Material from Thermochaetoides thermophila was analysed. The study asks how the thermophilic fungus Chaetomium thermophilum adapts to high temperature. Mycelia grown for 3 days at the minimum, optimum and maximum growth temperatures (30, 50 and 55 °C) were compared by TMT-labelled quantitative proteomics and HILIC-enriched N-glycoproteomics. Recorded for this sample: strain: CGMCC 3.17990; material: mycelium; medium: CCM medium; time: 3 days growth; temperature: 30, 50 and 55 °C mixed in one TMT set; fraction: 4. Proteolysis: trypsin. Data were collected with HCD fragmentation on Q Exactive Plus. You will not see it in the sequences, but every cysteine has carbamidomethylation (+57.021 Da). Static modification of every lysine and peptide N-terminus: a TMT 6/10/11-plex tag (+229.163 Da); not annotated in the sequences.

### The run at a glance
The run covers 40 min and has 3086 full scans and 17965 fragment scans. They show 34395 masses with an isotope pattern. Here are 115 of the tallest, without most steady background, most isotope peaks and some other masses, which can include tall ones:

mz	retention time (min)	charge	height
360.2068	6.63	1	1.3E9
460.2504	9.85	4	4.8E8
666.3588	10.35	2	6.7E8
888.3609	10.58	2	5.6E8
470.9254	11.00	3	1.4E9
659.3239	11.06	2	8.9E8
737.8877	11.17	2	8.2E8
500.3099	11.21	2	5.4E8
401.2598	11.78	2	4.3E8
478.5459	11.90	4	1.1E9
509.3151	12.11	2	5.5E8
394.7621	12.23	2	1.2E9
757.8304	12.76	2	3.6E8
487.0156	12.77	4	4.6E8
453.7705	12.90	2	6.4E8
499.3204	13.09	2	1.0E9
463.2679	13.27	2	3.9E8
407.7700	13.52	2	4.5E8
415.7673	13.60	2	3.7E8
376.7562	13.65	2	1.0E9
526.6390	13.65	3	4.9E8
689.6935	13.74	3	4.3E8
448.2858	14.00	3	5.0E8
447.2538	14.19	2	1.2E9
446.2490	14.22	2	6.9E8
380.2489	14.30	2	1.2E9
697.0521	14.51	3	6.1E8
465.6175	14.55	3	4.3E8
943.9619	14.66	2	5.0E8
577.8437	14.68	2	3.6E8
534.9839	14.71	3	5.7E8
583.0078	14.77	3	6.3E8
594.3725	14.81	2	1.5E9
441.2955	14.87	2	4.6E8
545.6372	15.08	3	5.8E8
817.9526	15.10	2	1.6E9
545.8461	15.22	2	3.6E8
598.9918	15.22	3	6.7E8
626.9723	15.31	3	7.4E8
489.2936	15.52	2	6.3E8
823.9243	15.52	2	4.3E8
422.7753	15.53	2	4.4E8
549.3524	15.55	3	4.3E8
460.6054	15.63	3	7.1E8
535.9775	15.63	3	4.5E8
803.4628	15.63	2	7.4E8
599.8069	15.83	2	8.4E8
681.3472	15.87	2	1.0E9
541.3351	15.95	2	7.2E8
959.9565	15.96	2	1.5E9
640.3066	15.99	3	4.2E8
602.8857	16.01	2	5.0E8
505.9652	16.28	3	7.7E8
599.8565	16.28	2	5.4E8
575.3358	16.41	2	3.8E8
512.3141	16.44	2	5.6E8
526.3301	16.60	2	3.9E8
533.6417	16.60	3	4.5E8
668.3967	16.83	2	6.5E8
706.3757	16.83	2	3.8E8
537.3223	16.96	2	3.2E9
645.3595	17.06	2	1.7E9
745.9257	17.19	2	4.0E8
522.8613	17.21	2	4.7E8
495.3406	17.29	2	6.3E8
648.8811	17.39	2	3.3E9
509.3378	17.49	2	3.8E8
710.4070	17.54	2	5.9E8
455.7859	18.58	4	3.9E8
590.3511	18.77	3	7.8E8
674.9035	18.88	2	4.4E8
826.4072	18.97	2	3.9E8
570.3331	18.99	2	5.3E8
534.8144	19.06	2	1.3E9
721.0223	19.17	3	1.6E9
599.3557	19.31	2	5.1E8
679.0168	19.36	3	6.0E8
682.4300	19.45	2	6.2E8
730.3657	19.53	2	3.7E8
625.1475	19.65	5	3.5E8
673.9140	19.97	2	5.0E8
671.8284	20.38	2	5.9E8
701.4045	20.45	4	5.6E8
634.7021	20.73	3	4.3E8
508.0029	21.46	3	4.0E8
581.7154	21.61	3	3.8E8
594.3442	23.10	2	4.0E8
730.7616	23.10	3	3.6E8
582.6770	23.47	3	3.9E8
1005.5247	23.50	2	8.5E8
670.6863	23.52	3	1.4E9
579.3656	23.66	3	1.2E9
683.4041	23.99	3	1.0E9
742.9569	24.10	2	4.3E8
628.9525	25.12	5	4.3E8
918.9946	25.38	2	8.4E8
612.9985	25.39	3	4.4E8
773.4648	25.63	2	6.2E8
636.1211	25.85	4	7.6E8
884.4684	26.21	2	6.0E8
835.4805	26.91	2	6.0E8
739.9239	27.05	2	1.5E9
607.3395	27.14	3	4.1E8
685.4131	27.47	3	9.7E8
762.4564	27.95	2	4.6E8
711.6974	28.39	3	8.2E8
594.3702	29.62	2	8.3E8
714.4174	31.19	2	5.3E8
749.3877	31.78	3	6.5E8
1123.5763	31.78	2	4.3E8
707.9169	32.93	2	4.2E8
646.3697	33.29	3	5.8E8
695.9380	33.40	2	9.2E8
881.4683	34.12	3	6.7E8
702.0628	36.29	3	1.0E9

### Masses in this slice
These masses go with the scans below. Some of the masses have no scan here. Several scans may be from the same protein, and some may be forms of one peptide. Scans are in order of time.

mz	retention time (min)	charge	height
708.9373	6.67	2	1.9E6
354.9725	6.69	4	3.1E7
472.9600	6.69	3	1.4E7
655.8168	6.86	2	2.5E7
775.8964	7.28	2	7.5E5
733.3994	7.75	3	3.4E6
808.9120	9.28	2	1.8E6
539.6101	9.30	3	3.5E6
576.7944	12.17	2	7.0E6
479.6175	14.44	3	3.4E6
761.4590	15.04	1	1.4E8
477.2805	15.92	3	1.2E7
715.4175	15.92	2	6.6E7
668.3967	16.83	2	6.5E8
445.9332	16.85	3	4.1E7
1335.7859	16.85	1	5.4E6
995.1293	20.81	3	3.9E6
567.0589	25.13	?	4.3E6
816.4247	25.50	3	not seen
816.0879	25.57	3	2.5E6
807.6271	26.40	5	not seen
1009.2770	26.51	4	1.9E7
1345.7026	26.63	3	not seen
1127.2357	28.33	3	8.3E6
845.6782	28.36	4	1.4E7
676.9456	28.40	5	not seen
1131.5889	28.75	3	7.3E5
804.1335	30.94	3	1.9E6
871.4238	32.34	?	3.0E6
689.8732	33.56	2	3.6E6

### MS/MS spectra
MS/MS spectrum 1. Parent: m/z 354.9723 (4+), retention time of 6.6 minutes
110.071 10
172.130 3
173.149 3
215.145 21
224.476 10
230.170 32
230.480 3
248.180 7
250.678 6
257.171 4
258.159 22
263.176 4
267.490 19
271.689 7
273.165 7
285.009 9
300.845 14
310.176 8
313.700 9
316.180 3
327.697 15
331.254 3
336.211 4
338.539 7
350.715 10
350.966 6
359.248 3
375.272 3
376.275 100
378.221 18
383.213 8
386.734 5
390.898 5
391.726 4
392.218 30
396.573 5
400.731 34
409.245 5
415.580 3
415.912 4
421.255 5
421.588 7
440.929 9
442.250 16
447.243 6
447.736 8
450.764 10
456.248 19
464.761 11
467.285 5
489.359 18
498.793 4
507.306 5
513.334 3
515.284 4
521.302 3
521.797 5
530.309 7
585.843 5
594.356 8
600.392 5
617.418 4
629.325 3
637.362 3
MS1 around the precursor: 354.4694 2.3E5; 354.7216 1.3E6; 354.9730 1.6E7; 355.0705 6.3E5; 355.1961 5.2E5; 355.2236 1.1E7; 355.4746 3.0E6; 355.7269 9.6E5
Leading candidate: RREEQLK - strong
Fragment ions:
224.476	b3 3+
230.170	cleaved tag
263.176	b2-NH3 2+
267.490	b4 3+
271.689	b2 2+
310.176	b5 3+
327.697	b3-NH3 2+
336.211	b3 2+
350.715	prec-NH3 4+
350.966	prec-NH3 4+ isotope
359.248	y1-NH3
376.275	y1
391.726	b4-H2O 2+
392.218	b4-NH3 2+
400.731	b4 2+
456.248	b5-NH3 2+
464.761	b5 2+
489.359	y2
521.302	b6 2+
600.392	y3-NH3
617.418	y3

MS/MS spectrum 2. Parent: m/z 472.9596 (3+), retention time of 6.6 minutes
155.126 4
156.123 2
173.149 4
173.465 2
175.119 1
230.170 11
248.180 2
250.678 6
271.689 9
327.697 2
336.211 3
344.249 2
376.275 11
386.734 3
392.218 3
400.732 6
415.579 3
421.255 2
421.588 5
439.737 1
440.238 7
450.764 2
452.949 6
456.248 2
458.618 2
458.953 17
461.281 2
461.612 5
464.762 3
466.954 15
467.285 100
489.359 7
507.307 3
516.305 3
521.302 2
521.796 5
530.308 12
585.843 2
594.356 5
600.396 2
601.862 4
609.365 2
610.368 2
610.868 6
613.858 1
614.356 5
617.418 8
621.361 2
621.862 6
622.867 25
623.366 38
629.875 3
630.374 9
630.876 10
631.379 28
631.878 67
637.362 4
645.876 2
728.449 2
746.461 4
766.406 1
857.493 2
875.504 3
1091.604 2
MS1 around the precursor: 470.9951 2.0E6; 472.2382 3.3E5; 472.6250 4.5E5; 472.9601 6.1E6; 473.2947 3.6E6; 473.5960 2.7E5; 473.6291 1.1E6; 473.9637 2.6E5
The same neutral mass as scan 1, in a different charge state and at about the same time. The peaks in common include that scan's b2 2+, b3 2+, b4 2+, b5 2+, b6 2+, y1, y2 and y3.
Leading candidate: RREEQLK - very strong
Fragment ions:
230.170	cleaved tag
271.689	b2 2+
327.697	b3-NH3 2+
336.211	b3 2+
376.275	y1
392.218	b4-NH3 2+
400.732	b4 2+
456.248	b5-NH3 2+
464.762	b5 2+
466.954	prec-H2O 3+
467.285	prec-NH3 3+
489.359	y2
516.305	y6 2+
521.302	b6 2+
600.396	y3-NH3
617.418	y3
728.449	y4-H2O
746.461	y4
857.493	y5-H2O
875.504	y5

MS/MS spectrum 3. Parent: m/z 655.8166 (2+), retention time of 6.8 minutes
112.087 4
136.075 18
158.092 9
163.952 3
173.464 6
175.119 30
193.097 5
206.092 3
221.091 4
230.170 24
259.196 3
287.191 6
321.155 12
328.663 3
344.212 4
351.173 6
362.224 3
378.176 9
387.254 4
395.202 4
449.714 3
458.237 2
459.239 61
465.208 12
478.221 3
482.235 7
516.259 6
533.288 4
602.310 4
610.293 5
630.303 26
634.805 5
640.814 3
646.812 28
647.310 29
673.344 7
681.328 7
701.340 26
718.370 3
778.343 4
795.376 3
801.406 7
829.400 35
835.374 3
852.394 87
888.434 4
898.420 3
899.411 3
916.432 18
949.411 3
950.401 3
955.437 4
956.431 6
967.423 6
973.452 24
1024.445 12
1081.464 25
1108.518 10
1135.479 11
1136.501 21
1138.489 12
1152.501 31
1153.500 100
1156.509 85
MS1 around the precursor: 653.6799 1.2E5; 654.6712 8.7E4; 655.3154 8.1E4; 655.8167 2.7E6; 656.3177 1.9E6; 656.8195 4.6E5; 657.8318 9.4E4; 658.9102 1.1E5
Leading candidate: GGDGNAQSGYR - very strong
Fragment ions:
112.087	immonium R-NH3
136.075	immonium Y
158.092	y1-NH3
175.119	y1
193.097	int. GY-CO
221.091	int. GY
230.170	cleaved tag
259.196	a1
287.191	b1
321.155	y2-NH3
344.212	b2
378.176	y3-NH3
395.202	y3
459.239	b3
465.208	y4-NH3
482.235	y4
516.259	b4
602.310	a5
610.293	y5
630.303	b5
646.812	prec-H2O 2+
647.310	prec-NH3 2+
673.344	a6
681.328	y6
701.340	b6
778.343	y7-NH3
795.376	y7
801.406	a7
829.400	b7
835.374	y8-NH3
852.394	y8
888.434	a8
898.420	b8-H2O
899.411	b8-NH3
916.432	b8
949.411	y9-H2O
950.401	y9-NH3
955.437	b9-H2O
956.431	b9-NH3
967.423	y9
973.452	b9
1024.445	y10

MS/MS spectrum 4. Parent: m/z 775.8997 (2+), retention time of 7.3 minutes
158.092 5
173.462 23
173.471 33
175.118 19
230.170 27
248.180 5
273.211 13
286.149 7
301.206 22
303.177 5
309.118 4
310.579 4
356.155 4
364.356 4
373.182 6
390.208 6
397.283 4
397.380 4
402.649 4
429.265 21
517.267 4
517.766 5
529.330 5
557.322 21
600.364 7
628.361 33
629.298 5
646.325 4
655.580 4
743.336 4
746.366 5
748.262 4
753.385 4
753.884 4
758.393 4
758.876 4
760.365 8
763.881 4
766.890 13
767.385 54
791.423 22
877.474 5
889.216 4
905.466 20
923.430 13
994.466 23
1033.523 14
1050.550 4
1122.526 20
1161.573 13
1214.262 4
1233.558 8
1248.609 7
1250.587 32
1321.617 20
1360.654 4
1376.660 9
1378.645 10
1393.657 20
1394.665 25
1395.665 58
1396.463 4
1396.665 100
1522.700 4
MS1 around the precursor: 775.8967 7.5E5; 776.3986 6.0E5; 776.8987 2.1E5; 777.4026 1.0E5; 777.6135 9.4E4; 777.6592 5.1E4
Leading candidate: AQQAYNQQSQR - very strong
Fragment ions:
158.092	y1-NH3
175.118	y1
230.170	cleaved tag
273.211	a1
286.149	y2-NH3
301.206	b1
303.177	y2
373.182	y3-NH3
390.208	y3
429.265	b2
529.330	a3
557.322	b3
600.364	a4
628.361	b4
629.298	y5-NH3
646.325	y5
743.336	y6-NH3
760.365	y6
766.890	prec-H2O 2+
767.385	prec-NH3 2+
791.423	b5
877.474	a6
905.466	b6
923.430	y7
994.466	y8
1033.523	b7
1122.526	y9
1161.573	b8
1233.558	y10-NH3
1248.609	b9
1250.587	y10
1376.660	b10

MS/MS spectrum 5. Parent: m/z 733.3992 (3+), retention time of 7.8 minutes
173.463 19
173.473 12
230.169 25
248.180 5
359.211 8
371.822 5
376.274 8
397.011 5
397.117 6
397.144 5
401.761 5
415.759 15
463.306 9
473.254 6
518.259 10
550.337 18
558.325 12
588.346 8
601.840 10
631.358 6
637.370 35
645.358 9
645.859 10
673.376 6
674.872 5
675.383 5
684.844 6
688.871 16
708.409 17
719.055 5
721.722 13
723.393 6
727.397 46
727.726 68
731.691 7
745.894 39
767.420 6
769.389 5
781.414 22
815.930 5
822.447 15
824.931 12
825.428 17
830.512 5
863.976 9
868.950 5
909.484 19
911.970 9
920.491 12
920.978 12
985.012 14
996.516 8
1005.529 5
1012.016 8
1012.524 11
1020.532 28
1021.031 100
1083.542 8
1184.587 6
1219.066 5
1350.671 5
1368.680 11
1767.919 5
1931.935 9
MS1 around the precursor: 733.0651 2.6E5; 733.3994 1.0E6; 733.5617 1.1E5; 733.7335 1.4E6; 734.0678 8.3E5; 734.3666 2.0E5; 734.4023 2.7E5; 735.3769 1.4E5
Leading candidate: ENKPSTSSSNASSSK - very strong
Fragment ions:
230.169	cleaved tag
359.211	b1
376.274	y1
415.759	b3 2+
463.306	y2
473.254	b2
550.337	y3
558.325	b6 2+
601.840	b7 2+
637.370	y4
645.358	b8 2+
645.859	b8 2+ isotope
684.844	y12 2+
688.871	b9 2+
708.409	y5
727.397	prec-H2O 3+
727.726	prec-NH3 3+
745.894	b10 2+
781.414	b11 2+
815.930	b12-H2O 2+
822.447	y6
824.931	b12 2+
825.428	b12 2+ isotope
830.512	b3
909.484	y7
911.970	b14 2+
920.491	y14 2+
996.516	y8
1083.542	y9
1184.587	y10
1350.671	y12-H2O
1368.680	y12

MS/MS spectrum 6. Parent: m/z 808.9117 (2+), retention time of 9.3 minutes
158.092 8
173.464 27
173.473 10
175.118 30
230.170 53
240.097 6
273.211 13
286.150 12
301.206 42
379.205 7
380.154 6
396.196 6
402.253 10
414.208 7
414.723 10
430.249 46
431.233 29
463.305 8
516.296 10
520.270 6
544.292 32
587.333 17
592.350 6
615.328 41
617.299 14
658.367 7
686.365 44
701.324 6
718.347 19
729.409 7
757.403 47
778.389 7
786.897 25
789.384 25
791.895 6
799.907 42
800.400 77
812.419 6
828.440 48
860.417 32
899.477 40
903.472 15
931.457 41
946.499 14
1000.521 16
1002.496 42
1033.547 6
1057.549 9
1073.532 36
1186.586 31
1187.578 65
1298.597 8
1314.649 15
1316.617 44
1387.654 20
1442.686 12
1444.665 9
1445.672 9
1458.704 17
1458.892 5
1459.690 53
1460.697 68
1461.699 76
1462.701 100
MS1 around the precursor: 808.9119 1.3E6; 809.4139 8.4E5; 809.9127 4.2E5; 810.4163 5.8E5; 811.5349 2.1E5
Leading candidate: AENAAAAATGEQQR - very strong
Fragment ions:
158.092	y1-NH3
175.118	y1
230.170	cleaved tag
273.211	a1
286.150	y2-NH3
301.206	b1
402.253	a2
414.208	y3-NH3
430.249	b2
431.233	y3
516.296	a3
544.292	b3
587.333	a4
615.328	b4
617.299	y5
658.367	a5
686.365	b5
701.324	y6-NH3
718.347	y6
729.409	a6
757.403	b6
789.384	y7
799.907	prec-H2O 2+
800.400	prec-NH3 2+
828.440	b7
860.417	y8
899.477	b8
931.457	y9
1000.521	b9
1002.496	y10
1057.549	b10
1073.532	y11
1186.586	b11
1187.578	y12
1298.597	y13-H2O
1314.649	b12
1316.617	y13

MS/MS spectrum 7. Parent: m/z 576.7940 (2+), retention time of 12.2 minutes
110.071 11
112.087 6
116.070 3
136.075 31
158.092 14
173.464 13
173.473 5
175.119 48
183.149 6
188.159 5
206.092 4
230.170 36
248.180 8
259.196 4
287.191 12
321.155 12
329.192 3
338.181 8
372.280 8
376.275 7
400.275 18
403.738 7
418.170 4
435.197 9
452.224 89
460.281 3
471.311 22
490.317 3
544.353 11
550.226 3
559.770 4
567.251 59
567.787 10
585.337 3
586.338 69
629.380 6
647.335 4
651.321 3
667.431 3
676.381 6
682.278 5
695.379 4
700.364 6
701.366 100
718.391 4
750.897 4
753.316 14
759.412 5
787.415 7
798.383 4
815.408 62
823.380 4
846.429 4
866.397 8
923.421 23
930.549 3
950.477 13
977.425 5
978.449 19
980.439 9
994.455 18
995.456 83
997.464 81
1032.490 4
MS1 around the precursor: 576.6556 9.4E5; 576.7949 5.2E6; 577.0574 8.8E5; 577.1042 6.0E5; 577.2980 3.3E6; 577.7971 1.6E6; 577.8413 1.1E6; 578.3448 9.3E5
Leading candidate: GLADDNYR - very strong
Fragment ions:
112.087	immonium R-NH3
136.075	immonium Y
158.092	y1-NH3
175.119	y1
230.170	cleaved tag
259.196	a1
287.191	b1
321.155	y2-NH3
338.181	y2
372.280	a2
400.275	b2
435.197	y3-NH3
452.224	y3
471.311	b3
550.226	y4-NH3
567.251	y4
567.787	prec-H2O 2+
586.338	b4
682.278	y5
701.366	b5
753.316	y6
787.415	a6
798.383	b6-NH3
815.408	b6
866.397	y7

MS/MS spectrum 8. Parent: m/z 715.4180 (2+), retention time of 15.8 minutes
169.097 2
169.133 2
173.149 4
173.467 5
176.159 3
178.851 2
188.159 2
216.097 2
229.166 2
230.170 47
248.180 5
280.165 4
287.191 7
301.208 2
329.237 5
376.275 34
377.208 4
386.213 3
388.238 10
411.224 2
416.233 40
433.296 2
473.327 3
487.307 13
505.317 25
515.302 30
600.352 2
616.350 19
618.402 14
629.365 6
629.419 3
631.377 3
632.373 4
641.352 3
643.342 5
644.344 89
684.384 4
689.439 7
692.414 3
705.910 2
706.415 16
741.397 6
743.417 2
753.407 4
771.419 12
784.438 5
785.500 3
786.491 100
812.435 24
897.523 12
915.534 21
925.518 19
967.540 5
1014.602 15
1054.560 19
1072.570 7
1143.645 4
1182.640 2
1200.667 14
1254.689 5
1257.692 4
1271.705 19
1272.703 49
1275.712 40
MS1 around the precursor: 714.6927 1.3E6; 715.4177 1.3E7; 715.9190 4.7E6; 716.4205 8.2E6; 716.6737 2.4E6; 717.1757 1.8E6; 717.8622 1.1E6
Leading candidate: GEVEPAIEK - very strong
Fragment ions:
169.097	int. PA
230.170	cleaved tag
287.191	b1
376.275	y1
388.238	a2
411.224	int. EPAI
416.233	b2
487.307	a3
505.317	y2
515.302	b3
616.350	a4
618.402	y3
644.344	b4
689.439	y4
706.415	prec-H2O 2+
741.397	b5
784.438	a6
786.491	y5
812.435	b6
897.523	y6-H2O
915.534	y6
925.518	b7
1014.602	y7
1054.560	b8
1143.645	y8

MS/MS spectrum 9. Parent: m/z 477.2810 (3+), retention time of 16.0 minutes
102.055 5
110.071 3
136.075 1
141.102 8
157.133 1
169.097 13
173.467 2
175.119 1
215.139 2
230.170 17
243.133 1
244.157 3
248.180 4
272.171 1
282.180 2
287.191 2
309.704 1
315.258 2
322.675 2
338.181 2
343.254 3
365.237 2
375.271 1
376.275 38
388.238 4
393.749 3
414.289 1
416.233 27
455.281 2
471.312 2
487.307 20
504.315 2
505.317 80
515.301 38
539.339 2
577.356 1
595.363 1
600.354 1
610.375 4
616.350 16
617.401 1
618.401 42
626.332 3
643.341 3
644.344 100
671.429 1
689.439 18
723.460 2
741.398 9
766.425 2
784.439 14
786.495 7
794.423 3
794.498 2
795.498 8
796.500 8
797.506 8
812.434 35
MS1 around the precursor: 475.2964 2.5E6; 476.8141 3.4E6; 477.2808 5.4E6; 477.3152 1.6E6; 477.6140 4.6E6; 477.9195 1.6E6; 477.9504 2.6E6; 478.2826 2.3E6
The same neutral mass as scan 8, in a different charge state and at about the same time. Recurring here: that scan's b4, b5, b6, y1, y2, y3, y4 and y5.
Leading candidate: GEVEPAIEK - very strong
Fragment ions:
102.055	immonium E
141.102	int. PA-CO
169.097	int. PA
215.139	int. IE-CO
230.170	cleaved tag
243.133	int. IE
244.157	y2-H2O 2+
282.180	int. PAI
287.191	b1
309.704	y3 2+
376.275	y1
388.238	a2
393.749	y5 2+
416.233	b2
487.307	a3
505.317	y2
515.301	b3
616.350	a4
618.401	y3
626.332	b4-H2O
644.344	b4
671.429	y4-H2O
689.439	y4
741.398	b5
784.439	a6
786.495	y5
794.423	b6-H2O
812.434	b6

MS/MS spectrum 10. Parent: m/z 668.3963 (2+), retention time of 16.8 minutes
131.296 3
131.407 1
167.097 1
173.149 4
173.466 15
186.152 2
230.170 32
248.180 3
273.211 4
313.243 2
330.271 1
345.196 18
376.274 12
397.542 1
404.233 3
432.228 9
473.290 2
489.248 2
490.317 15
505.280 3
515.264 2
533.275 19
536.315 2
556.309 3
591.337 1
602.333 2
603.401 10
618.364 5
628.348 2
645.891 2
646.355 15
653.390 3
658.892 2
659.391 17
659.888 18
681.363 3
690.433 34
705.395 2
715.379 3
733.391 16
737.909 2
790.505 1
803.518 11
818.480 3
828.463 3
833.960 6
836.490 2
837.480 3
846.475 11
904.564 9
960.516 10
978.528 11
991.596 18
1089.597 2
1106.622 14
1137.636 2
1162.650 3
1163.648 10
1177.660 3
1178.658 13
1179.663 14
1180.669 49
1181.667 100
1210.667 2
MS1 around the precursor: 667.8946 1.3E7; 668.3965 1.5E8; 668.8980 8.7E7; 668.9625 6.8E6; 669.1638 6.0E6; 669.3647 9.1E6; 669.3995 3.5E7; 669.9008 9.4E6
Leading candidate: DSTISLNK - very strong
Fragment ions:
230.170	cleaved tag
345.196	b1
376.274	y1
404.233	a2
432.228	b2
473.290	y2-NH3
490.317	y2
505.280	a3
515.264	b3-H2O
533.275	b3
603.401	y3
618.364	a4
628.348	b4-H2O
646.355	b4
659.391	prec-H2O 2+
659.888	prec-NH3 2+
690.433	y4
705.395	a5
715.379	b5-H2O
733.391	b5
803.518	y5
818.480	a6
828.463	b6-H2O
846.475	b6
904.564	y6
960.516	b7
991.596	y7

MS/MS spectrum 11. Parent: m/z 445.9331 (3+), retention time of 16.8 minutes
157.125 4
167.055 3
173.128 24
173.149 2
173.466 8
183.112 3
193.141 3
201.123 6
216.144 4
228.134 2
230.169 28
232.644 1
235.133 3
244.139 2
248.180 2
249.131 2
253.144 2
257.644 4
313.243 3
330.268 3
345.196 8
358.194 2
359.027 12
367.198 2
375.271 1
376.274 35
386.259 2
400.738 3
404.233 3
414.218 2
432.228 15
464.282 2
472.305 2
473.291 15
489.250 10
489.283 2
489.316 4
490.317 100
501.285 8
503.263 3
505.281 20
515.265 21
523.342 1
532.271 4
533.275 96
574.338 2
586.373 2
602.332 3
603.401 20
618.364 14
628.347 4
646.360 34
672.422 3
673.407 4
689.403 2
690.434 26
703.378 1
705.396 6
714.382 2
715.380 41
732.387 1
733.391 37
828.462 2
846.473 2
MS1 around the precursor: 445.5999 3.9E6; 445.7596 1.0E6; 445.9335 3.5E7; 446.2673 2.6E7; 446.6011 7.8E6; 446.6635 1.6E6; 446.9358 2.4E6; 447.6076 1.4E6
Same neutral mass as scan 10, in a different charge state and at about the same time. Recurring here: scan 10's b3, b4, b5, b6, y1, y2, y3 and y4.
Leading candidate: DSTISLNK - very strong
Fragment ions:
173.128	int. IS-CO
183.112	int. IS-H2O
201.123	int. IS
228.134	int. LN
230.169	cleaved tag
345.196	b1
376.274	y1
404.233	a2
414.218	b2-H2O
432.228	b2
472.305	y2-H2O
473.291	y2-NH3
490.317	y2
505.281	a3
515.265	b3-H2O
533.275	b3
586.373	y3-NH3
603.401	y3
618.364	a4
628.347	b4-H2O
646.360	b4
672.422	y4-H2O
673.407	y4-NH3
690.434	y4
705.396	a5
715.380	b5-H2O
733.391	b5
828.462	b6-H2O
846.473	b6

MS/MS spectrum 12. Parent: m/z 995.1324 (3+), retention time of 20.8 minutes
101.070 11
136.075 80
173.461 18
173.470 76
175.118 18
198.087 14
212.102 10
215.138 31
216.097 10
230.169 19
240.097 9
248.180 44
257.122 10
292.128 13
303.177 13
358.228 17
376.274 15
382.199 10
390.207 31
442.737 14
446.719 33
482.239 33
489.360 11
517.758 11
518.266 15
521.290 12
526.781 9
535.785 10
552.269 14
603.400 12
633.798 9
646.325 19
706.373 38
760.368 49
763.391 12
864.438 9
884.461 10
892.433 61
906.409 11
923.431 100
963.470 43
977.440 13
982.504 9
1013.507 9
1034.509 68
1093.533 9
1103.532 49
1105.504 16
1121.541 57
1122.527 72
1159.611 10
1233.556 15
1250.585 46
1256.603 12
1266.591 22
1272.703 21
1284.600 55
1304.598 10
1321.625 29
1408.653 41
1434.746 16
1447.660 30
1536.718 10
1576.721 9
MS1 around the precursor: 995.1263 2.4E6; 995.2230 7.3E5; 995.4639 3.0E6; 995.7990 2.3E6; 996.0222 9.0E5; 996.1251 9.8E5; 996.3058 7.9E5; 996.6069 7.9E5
Relative to scan 4, this peptide measures about 1432.59 Da heavier. The peaks in common include scan 4's y1, y2, y3, y5, y6, y7, y9 and y10.
Leading candidate: QYGQGEAASYYQSAQQAYNQQSQR - very strong
Fragment ions:
101.070	immonium Q
136.075	immonium Y
175.118	y1
198.087	int. QS-H2O
216.097	int. QS
230.169	cleaved tag
257.122	int. QQ
292.128	int. YQ
303.177	y2
358.228	b1
390.207	y3
518.266	y4
521.290	b2
646.325	y5
706.373	b4
760.368	y6
763.391	b5
864.438	a6
892.433	b6
906.409	y7-NH3
923.431	y7
963.470	b7
977.440	y8-NH3
1034.509	b8
1103.532	b9-H2O
1105.504	y9-NH3
1121.541	b9
1122.527	y9
1233.556	y10-NH3
1250.585	y10
1256.603	a10
1266.591	b10-H2O
1284.600	b10
1304.598	y11-NH3
1321.625	y11
1408.653	y12
1447.660	b11
1536.718	y13

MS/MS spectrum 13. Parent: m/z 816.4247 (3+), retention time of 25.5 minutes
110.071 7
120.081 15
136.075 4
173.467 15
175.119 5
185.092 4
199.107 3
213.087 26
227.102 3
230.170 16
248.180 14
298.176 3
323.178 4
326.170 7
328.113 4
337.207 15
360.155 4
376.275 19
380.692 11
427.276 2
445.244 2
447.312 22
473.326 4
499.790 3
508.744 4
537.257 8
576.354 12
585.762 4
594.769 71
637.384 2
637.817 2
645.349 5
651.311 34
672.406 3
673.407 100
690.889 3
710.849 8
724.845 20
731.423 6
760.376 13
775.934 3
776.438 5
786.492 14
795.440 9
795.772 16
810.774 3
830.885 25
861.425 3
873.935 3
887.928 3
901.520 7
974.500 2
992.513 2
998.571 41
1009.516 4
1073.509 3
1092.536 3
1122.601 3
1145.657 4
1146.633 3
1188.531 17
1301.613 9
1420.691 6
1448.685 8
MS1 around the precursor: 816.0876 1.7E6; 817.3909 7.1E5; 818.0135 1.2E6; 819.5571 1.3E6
Leading candidate: RGSDDTPDDLFPDIPEAK isolated at M+1 - very strong
Fragment ions:
120.081	immonium F
185.092	int. PD-CO
199.107	int. TP
213.087	int. PD
227.102	int. PE
230.170	cleaved tag
323.178	b4 2+
326.170	int. PDI
328.113	int. PDD
337.207	y4 2+
360.155	int. FPD
376.275	y1
380.692	b5 2+
447.312	y2
499.790	y7 2+
537.257	b8 2+
576.354	y3
585.762	b9-H2O 2+
594.769	b9 2+
645.349	b4
651.311	b10 2+
673.407	y4
724.845	b11 2+
760.376	b5
786.492	y5
830.885	b13 2+
861.425	b6
901.520	y6
998.571	y7
1073.509	b8
1188.531	b9
1301.613	b10
1420.691	a11
1448.685	b11

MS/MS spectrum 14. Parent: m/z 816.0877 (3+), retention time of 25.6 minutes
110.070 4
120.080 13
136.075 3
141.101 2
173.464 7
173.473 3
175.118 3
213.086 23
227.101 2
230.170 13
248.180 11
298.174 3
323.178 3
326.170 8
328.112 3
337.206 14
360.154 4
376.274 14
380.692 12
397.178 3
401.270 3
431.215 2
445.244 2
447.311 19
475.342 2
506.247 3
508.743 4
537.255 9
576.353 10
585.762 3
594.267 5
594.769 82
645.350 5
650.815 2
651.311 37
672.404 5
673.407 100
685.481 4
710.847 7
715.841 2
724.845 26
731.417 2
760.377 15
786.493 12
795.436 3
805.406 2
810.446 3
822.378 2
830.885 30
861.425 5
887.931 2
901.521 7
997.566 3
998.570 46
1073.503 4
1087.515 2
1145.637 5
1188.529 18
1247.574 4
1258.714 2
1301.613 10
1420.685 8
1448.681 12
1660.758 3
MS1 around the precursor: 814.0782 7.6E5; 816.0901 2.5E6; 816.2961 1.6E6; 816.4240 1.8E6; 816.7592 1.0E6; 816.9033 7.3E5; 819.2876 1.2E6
Leading candidate: RGSDDTPDDLFPDIPEAK - very strong
Fragment ions:
120.080	immonium F
213.086	int. PD
227.101	int. PE
230.170	cleaved tag
323.178	b4 2+
326.170	int. PDI
328.112	int. PDD
337.206	y4 2+
360.154	int. FPD
376.274	y1
380.692	b5 2+
431.215	b6 2+
447.311	y2
537.255	b8 2+
576.353	y3
585.762	b9-H2O 2+
594.769	b9 2+
645.350	b4
651.311	b10 2+
673.407	y4
715.841	b11-H2O 2+
724.845	b11 2+
760.377	b5
786.493	y5
822.378	b13-NH3 2+
830.885	b13 2+
861.425	b6
901.521	y6
998.570	y7
1073.503	b8
1145.637	y8
1188.529	b9
1258.714	y9
1301.613	b10
1420.685	a11
1448.681	b11
1660.758	b13

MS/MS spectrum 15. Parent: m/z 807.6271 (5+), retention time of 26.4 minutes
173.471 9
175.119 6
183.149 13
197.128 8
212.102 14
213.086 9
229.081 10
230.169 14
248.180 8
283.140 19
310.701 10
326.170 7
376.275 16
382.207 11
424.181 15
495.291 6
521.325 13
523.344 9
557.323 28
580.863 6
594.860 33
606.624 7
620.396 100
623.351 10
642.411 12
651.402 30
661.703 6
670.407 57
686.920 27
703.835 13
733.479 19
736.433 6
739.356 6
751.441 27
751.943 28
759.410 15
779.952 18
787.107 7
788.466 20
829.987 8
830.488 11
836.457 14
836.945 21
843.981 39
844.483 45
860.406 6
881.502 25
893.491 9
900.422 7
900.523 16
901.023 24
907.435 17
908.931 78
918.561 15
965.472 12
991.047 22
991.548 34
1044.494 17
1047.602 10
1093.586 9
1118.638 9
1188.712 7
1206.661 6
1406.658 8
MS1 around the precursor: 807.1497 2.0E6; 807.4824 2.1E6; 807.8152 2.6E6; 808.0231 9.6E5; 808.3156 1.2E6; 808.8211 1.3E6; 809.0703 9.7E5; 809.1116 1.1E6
Leading candidate: VNNIPNPDLIYPGQVLQIPGGQAPQHHAGGNFGASAR - strong
Fragment ions:
175.119	y1
212.102	int. PGG
230.169	cleaved tag
283.140	int. PGQ
326.170	int. PDL
382.207	int. PGQV
424.181	int. PNPD
495.291	int. PGQVL
557.323	b3
623.351	int. PGQVLQ
642.411	a4
670.407	b4
703.835	y14 2+
739.356	y15 2+
860.406	y18 2+
881.502	b6
900.422	y19-NH3 2+
907.435	y10
908.931	y19 2+
965.472	y20 2+
1044.494	y11
1093.586	b8
1206.661	b9
1406.658	y14

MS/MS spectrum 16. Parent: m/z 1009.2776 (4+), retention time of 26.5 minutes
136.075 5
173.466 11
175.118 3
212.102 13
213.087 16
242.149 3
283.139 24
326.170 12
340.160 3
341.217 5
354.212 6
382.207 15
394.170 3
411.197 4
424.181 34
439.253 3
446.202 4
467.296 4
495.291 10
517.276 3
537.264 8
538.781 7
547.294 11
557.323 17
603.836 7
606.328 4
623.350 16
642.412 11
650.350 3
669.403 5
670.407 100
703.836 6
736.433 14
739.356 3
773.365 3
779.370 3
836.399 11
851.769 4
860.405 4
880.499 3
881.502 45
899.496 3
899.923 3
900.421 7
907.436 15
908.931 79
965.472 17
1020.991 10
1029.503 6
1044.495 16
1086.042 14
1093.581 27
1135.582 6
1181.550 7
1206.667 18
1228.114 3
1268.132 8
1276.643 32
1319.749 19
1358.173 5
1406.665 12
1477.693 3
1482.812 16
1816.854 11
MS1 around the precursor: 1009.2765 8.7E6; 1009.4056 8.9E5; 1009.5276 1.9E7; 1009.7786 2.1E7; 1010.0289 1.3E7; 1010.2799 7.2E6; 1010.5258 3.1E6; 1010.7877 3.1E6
Same neutral mass as scan 15, in a different charge state and at about the same time. Shared peaks include scan 15's y10, y11, y14, y14 2+, y15 2+, y18 2+, y19 2+ and y20 2+.
Leading candidate: VNNIPNPDLIYPGQVLQIPGGQAPQHHAGGNFGASAR - very strong
Fragment ions:
136.075	immonium Y
175.118	y1
212.102	int. PN
213.087	int. PD
242.149	int. LQ
283.139	int. PGQ
326.170	int. PDL
340.160	int. PGGQ
341.217	int. QVL
382.207	int. PGQV
411.197	int. PGGQA
424.181	int. PNPD
439.253	int. PDLI
446.202	int. YPGQ
495.291	int. PGQVL
537.264	int. PNPDL
557.323	b3
623.350	int. PGQVLQ
642.412	a4
650.350	int. PNPDLI
670.407	b4
703.836	y14 2+
739.356	y15 2+
779.370	y8
836.399	y9
860.405	y18 2+
881.502	b6
899.923	y19-H2O 2+
900.421	y19-NH3 2+
907.436	y10
908.931	y19 2+
965.472	y20 2+
1020.991	y21-NH3 2+
1029.503	y21 2+
1044.495	y11
1086.042	y22 2+
1093.581	b8
1135.582	y23 2+
1181.550	y12
1206.667	b9
1228.114	y25 2+
1268.132	y26-NH3 2+
1276.643	y26 2+
1319.749	b10
1358.173	y27 2+
1406.665	y14
1477.693	y15
1482.812	b11
1816.854	y19

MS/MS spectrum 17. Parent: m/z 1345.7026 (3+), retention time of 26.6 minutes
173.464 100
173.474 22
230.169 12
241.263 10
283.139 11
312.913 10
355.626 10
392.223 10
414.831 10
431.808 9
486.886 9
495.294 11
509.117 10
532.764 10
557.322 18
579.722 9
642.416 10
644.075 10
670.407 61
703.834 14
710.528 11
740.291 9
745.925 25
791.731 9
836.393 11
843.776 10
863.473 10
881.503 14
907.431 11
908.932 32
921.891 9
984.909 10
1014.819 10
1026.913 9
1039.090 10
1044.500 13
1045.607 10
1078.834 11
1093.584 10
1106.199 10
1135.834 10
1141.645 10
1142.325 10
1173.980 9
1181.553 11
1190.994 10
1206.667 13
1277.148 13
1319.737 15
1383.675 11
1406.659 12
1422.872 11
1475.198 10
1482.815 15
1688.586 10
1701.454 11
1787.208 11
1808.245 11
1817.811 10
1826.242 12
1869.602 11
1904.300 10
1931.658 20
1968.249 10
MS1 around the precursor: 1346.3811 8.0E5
Leading candidate: VNNIPNPDLIYPGQVLQIPGGQAPQHHAGGNFGASAR isolated at M+1 - strong
Fragment ions:
230.169	cleaved tag
283.139	int. PGQ
495.294	int. PGQVL
557.322	b3
642.416	a4
670.407	b4
703.834	y14 2+
836.393	y9
881.503	b6
907.431	y10
908.932	y19 2+
1044.500	y11
1093.584	b8
1181.553	y12
1206.667	b9
1319.737	b10
1406.659	y14
1482.815	b11

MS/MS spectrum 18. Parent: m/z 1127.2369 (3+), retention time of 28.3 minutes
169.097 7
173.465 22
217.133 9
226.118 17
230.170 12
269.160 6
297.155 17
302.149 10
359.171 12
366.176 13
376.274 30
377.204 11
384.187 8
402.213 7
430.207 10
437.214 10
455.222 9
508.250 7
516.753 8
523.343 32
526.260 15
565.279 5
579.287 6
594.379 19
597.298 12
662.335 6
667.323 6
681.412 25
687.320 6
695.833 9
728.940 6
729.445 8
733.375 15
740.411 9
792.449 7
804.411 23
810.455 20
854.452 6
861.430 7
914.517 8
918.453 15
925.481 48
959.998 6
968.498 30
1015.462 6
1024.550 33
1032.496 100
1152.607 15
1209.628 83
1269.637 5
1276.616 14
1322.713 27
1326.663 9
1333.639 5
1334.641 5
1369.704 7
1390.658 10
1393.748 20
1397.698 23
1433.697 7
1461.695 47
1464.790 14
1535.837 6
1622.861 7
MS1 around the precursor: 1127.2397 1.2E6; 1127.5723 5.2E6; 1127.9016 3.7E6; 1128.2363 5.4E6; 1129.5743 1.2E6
Leading candidate: M[+15.9949]PSTAAGGNPFGGAPAGASAAALGQVDESAFK - very strong
Fragment ions:
169.097	int. AP
226.118	int. GAP
230.170	cleaved tag
297.155	int. GAPA
302.149	int. PFG
359.171	int. NPF
376.274	y1
377.204	b1
384.187	int. PAGAS
430.207	int. PFGGA
455.222	int. PAGASA
523.343	y2
594.379	y3
662.335	b4
681.412	y4
733.375	b5
740.411	b6-CH4SO
792.449	y5-H2O
804.411	b6
810.455	y5
854.452	b8-CH4SO
861.430	b7
918.453	b8
925.481	y6
959.998	y18 2+
968.498	b9-CH4SO
1015.462	b9-NH3
1024.550	y7
1032.496	b9
1152.607	y8
1209.628	y9
1269.637	b12-CH4SO
1276.616	b11
1322.713	y10
1326.663	b13-CH4SO
1333.639	b12
1334.641	b12 isotope
1390.658	b13
1393.748	y11
1397.698	b14-CH4SO
1433.697	a14
1461.695	b14
1464.790	y12
1622.861	y14

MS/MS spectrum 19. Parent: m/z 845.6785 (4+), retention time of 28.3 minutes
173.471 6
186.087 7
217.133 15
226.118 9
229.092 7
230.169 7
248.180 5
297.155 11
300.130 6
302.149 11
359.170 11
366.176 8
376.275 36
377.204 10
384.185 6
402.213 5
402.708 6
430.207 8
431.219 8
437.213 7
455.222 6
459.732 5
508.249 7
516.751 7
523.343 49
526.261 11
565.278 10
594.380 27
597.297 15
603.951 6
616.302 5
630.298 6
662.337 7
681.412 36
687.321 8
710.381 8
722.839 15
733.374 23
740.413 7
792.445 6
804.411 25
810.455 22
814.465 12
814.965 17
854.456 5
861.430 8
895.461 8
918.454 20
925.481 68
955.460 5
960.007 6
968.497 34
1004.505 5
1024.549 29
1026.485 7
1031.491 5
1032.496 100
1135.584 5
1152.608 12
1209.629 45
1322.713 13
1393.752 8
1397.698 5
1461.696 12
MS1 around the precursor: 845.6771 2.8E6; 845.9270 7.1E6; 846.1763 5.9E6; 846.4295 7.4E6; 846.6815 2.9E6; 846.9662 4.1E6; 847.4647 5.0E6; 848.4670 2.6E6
Same neutral mass as scan 18, in a different charge state and at about the same time. Shared peaks include that scan's y5, y6, y7, y8, y9, y10, y11 and y18 2+.
Leading candidate: M[+15.9949]PSTAAGGNPFGGAPAGASAAALGQVDESAFK - very strong
Fragment ions:
186.087	int. GQ
226.118	int. GAP
229.092	int. GGN
230.169	cleaved tag
297.155	int. GAPA
300.130	int. AGGN
302.149	int. PFG
359.170	int. NPF
376.275	y1
377.204	b1
384.185	int. PAGAS
430.207	int. PFGGA
455.222	int. PAGASA
523.343	y2
594.380	y3
662.337	b4
681.412	y4
733.374	b5
740.413	b6-CH4SO
792.445	y5-H2O
804.411	b6
810.455	y5
854.456	b8-CH4SO
861.430	b7
918.454	b8
925.481	y6
960.007	y18 2+
968.497	b9-CH4SO
1004.505	a9
1024.549	y7
1032.496	b9
1135.584	y8-NH3
1152.608	y8
1209.629	y9
1322.713	y10
1393.752	y11
1397.698	b14-CH4SO
1461.696	b14

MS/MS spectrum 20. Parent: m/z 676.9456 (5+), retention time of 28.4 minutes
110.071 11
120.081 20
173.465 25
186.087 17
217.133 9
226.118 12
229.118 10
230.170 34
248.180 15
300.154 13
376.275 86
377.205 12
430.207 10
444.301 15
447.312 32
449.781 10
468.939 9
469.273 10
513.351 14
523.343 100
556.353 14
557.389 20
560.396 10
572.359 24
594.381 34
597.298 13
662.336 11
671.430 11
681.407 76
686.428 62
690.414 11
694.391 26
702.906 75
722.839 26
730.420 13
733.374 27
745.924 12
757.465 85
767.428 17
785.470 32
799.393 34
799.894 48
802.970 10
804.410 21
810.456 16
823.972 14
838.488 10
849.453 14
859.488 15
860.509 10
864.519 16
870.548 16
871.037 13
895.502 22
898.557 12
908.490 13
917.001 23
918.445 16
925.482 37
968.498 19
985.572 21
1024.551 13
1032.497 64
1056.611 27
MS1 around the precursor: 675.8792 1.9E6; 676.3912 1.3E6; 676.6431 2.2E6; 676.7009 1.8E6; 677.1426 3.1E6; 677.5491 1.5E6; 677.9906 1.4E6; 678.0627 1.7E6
Leading candidate: M[+15.9949]PSTAAGGNPFGGAPAGASAAALGQVDESAFK isolated at M+1 - strong
Fragment ions:
120.081	immonium F
186.087	int. AGG
226.118	int. GAP
230.170	cleaved tag
376.275	y1
377.205	b1
430.207	int. PFGGA
523.343	y2
594.381	y3
662.336	b4
681.407	y4
733.374	b5
804.410	b6
810.456	y5
925.482	y6
968.498	b9-CH4SO
1024.551	y7
1032.497	b9

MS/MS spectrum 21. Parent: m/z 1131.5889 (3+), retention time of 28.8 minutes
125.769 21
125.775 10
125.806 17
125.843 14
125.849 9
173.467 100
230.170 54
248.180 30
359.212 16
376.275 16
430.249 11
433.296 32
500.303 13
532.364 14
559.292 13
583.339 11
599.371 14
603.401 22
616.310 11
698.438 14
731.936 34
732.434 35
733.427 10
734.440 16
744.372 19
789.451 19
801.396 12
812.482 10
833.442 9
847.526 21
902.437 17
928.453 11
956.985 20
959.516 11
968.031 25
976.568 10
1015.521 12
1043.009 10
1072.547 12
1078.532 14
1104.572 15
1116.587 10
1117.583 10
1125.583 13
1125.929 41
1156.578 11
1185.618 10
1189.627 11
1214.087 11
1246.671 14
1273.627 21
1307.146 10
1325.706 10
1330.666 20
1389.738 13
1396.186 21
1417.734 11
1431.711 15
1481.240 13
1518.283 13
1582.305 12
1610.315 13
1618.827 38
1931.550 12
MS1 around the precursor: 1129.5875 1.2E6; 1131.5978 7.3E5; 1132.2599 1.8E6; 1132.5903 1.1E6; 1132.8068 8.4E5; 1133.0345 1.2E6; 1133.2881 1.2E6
Leading candidate: EAEGGAGTLGLSADEVEDEKELMAVGK - very strong
Fragment ions:
230.170	cleaved tag
359.212	b1
376.275	y1
430.249	b2
433.296	y2
532.364	y3
559.292	b3
603.401	y4
616.310	b4
731.936	y9 2+
732.434	y9 2+ isotope
734.440	y5
744.372	b6
789.451	y10 2+
801.396	b7
847.526	y6
902.437	b8
959.516	y13-NH3 2+
968.031	y13 2+
976.568	y7
1015.521	b9
1072.547	b10
1104.572	y16 2+
1125.583	prec-H2O 3+
1185.618	b11
1189.627	y18 2+
1273.627	b21 2+
1417.734	y24 2+

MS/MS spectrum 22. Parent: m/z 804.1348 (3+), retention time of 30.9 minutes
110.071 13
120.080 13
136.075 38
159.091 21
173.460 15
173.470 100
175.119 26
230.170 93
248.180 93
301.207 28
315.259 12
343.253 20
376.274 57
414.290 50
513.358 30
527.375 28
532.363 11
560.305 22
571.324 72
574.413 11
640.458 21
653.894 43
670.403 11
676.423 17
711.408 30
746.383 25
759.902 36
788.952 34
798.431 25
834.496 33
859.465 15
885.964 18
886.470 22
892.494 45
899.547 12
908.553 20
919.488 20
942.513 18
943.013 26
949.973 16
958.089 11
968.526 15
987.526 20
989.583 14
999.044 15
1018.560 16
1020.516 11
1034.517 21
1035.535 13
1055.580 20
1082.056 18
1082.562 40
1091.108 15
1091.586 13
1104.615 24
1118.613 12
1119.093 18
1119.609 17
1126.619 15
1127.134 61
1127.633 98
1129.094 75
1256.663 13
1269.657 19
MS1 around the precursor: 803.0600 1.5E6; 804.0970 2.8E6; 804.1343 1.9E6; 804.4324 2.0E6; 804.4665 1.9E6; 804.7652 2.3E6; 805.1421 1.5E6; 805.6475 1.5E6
Leading candidate: ALLISFDDKDMEVVK - very strong
Fragment ions:
120.080	immonium F
230.170	cleaved tag
301.207	b1
376.274	y1
414.290	b2
527.375	b3
574.413	y3
640.458	b4
653.894	y7 2+
711.408	y8 2+
788.952	b10 2+
834.496	y5
885.964	y11 2+
886.470	y11 2+ isotope
942.513	y12 2+
943.013	y12 2+ isotope
968.526	b13 2+
989.583	b7
999.044	y13 2+
1104.615	b8

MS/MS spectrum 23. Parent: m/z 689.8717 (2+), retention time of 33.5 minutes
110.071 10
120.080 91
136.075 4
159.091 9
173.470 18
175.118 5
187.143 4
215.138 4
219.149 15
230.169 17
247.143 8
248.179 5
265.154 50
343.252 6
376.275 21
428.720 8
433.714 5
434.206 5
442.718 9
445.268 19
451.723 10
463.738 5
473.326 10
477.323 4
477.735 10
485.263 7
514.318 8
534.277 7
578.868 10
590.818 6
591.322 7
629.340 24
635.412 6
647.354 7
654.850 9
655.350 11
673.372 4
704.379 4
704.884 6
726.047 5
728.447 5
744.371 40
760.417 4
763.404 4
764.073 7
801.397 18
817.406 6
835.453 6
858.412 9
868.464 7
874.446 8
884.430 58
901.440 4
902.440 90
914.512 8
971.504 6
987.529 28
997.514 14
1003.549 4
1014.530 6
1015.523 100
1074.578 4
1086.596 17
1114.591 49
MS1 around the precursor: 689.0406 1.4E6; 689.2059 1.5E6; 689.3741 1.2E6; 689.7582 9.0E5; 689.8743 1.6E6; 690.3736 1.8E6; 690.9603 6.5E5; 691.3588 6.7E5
Leading candidate: IGNDN[+0.9840]GTLVFV - very strong
Fragment ions:
120.080	immonium F
187.143	int. TL-CO
215.138	int. TL
230.169	cleaved tag
247.143	y2-H2O
265.154	y2
343.252	b1
514.318	b3
629.340	b4
744.371	b5
801.397	b6
874.446	a7
884.430	b7-H2O
902.440	b7
987.529	a8
997.514	b8-H2O
1015.523	b8
1086.596	a9
1114.591	b9

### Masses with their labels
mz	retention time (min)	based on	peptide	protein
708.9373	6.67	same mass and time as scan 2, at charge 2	RREEQLK	LysM domain-containing protein (G0S5W8)
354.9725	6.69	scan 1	RREEQLK	LysM domain-containing protein (G0S5W8)
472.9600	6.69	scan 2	RREEQLK	LysM domain-containing protein (G0S5W8)
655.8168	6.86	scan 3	GGDGNAQSGYR	DUF2433 domain-containing protein (G0S8V0)
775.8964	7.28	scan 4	AQQAYNQQSQR	LysM domain-containing protein (G0S5W8)
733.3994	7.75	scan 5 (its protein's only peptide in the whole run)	ENKPSTSSSNASSSK	Putative transcription factor (G0SDI4) (rests on one peptide)
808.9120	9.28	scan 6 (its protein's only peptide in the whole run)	AENAAAAATGEQQR	SH3 domain-containing protein (G0SFG8) (rests on one peptide)
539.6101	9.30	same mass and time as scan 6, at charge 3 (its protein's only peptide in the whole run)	AENAAAAATGEQQR	SH3 domain-containing protein (G0SFG8) (rests on one peptide)
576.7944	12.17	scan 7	GLADDNYR	Ribosomal protein L19 (G0S9T3)
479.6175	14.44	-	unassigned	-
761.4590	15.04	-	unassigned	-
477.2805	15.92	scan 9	GEVEPAIEK	DUF2433 domain-containing protein (G0S8V0)
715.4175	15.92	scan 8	GEVEPAIEK	DUF2433 domain-containing protein (G0S8V0)
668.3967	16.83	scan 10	DSTISLNK	LysM domain-containing protein (G0S5W8)
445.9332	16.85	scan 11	DSTISLNK	LysM domain-containing protein (G0S5W8)
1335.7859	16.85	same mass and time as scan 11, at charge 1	DSTISLNK	LysM domain-containing protein (G0S5W8)
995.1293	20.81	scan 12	QYGQGEAASYYQSAQQAYNQQSQR	LysM domain-containing protein (G0S5W8)
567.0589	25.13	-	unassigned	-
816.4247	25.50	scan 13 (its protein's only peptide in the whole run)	RGSDDTPDDLFPDIPEAK isolated at M+1	DUF8032 domain-containing protein (G0S1L0) (rests on one peptide)
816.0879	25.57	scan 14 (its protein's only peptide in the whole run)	RGSDDTPDDLFPDIPEAK	DUF8032 domain-containing protein (G0S1L0) (rests on one peptide)
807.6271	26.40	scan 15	VNNIPNPDLIYPGQVLQIPGGQAPQHHAGGNFGASAR	LysM domain-containing protein (G0S5W8)
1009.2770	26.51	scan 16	VNNIPNPDLIYPGQVLQIPGGQAPQHHAGGNFGASAR	LysM domain-containing protein (G0S5W8)
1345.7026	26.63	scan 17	VNNIPNPDLIYPGQVLQIPGGQAPQHHAGGNFGASAR isolated at M+1	LysM domain-containing protein (G0S5W8)
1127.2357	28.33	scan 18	M[+15.9949]PSTAAGGNPFGGAPAGASAAALGQVDESAFK	DUF2433 domain-containing protein (G0S8V0)
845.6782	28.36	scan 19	M[+15.9949]PSTAAGGNPFGGAPAGASAAALGQVDESAFK	DUF2433 domain-containing protein (G0S8V0)
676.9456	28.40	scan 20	M[+15.9949]PSTAAGGNPFGGAPAGASAAALGQVDESAFK isolated at M+1	DUF2433 domain-containing protein (G0S8V0)
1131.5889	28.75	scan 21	EAEGGAGTLGLSADEVEDEKELMAVGK	Ribosomal protein L19 (G0S9T3)
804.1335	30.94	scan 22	ALLISFDDKDMEVVK	Ribosomal protein L19 (G0S9T3)
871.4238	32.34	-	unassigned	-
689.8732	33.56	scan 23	IGNDN[+0.9840]GTLVFV	LysM domain-containing protein (G0S5W8)

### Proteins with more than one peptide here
- Scans 1, 2, 4, 10, 11, 12, 15, 16, 17 and 23: 6 peptides of LysM domain-containing protein (CTHT_0025200, G0S5W8, Chaetomium thermophilum). These scans cover residues 6-29, 127-133, 185-192, 248-284 and 317-327 of its 327 residues.
- Scans 3, 8, 9, 18, 19 and 20: 3 peptides of DUF2433 domain-containing protein (CTHT_0043510, G0S8V0, Chaetomium thermophilum). These scans cover residues 416-424, 442-473 and 741-751 of its 803 residues.
- Scans 7, 21 and 22: 3 peptides of Ribosomal protein L19 (CTHT_0047080, G0S9T3, Chaetomium thermophilum). These scans cover residues 1802-1809, 2179-2193 and 2640-2666 of its 2898 residues.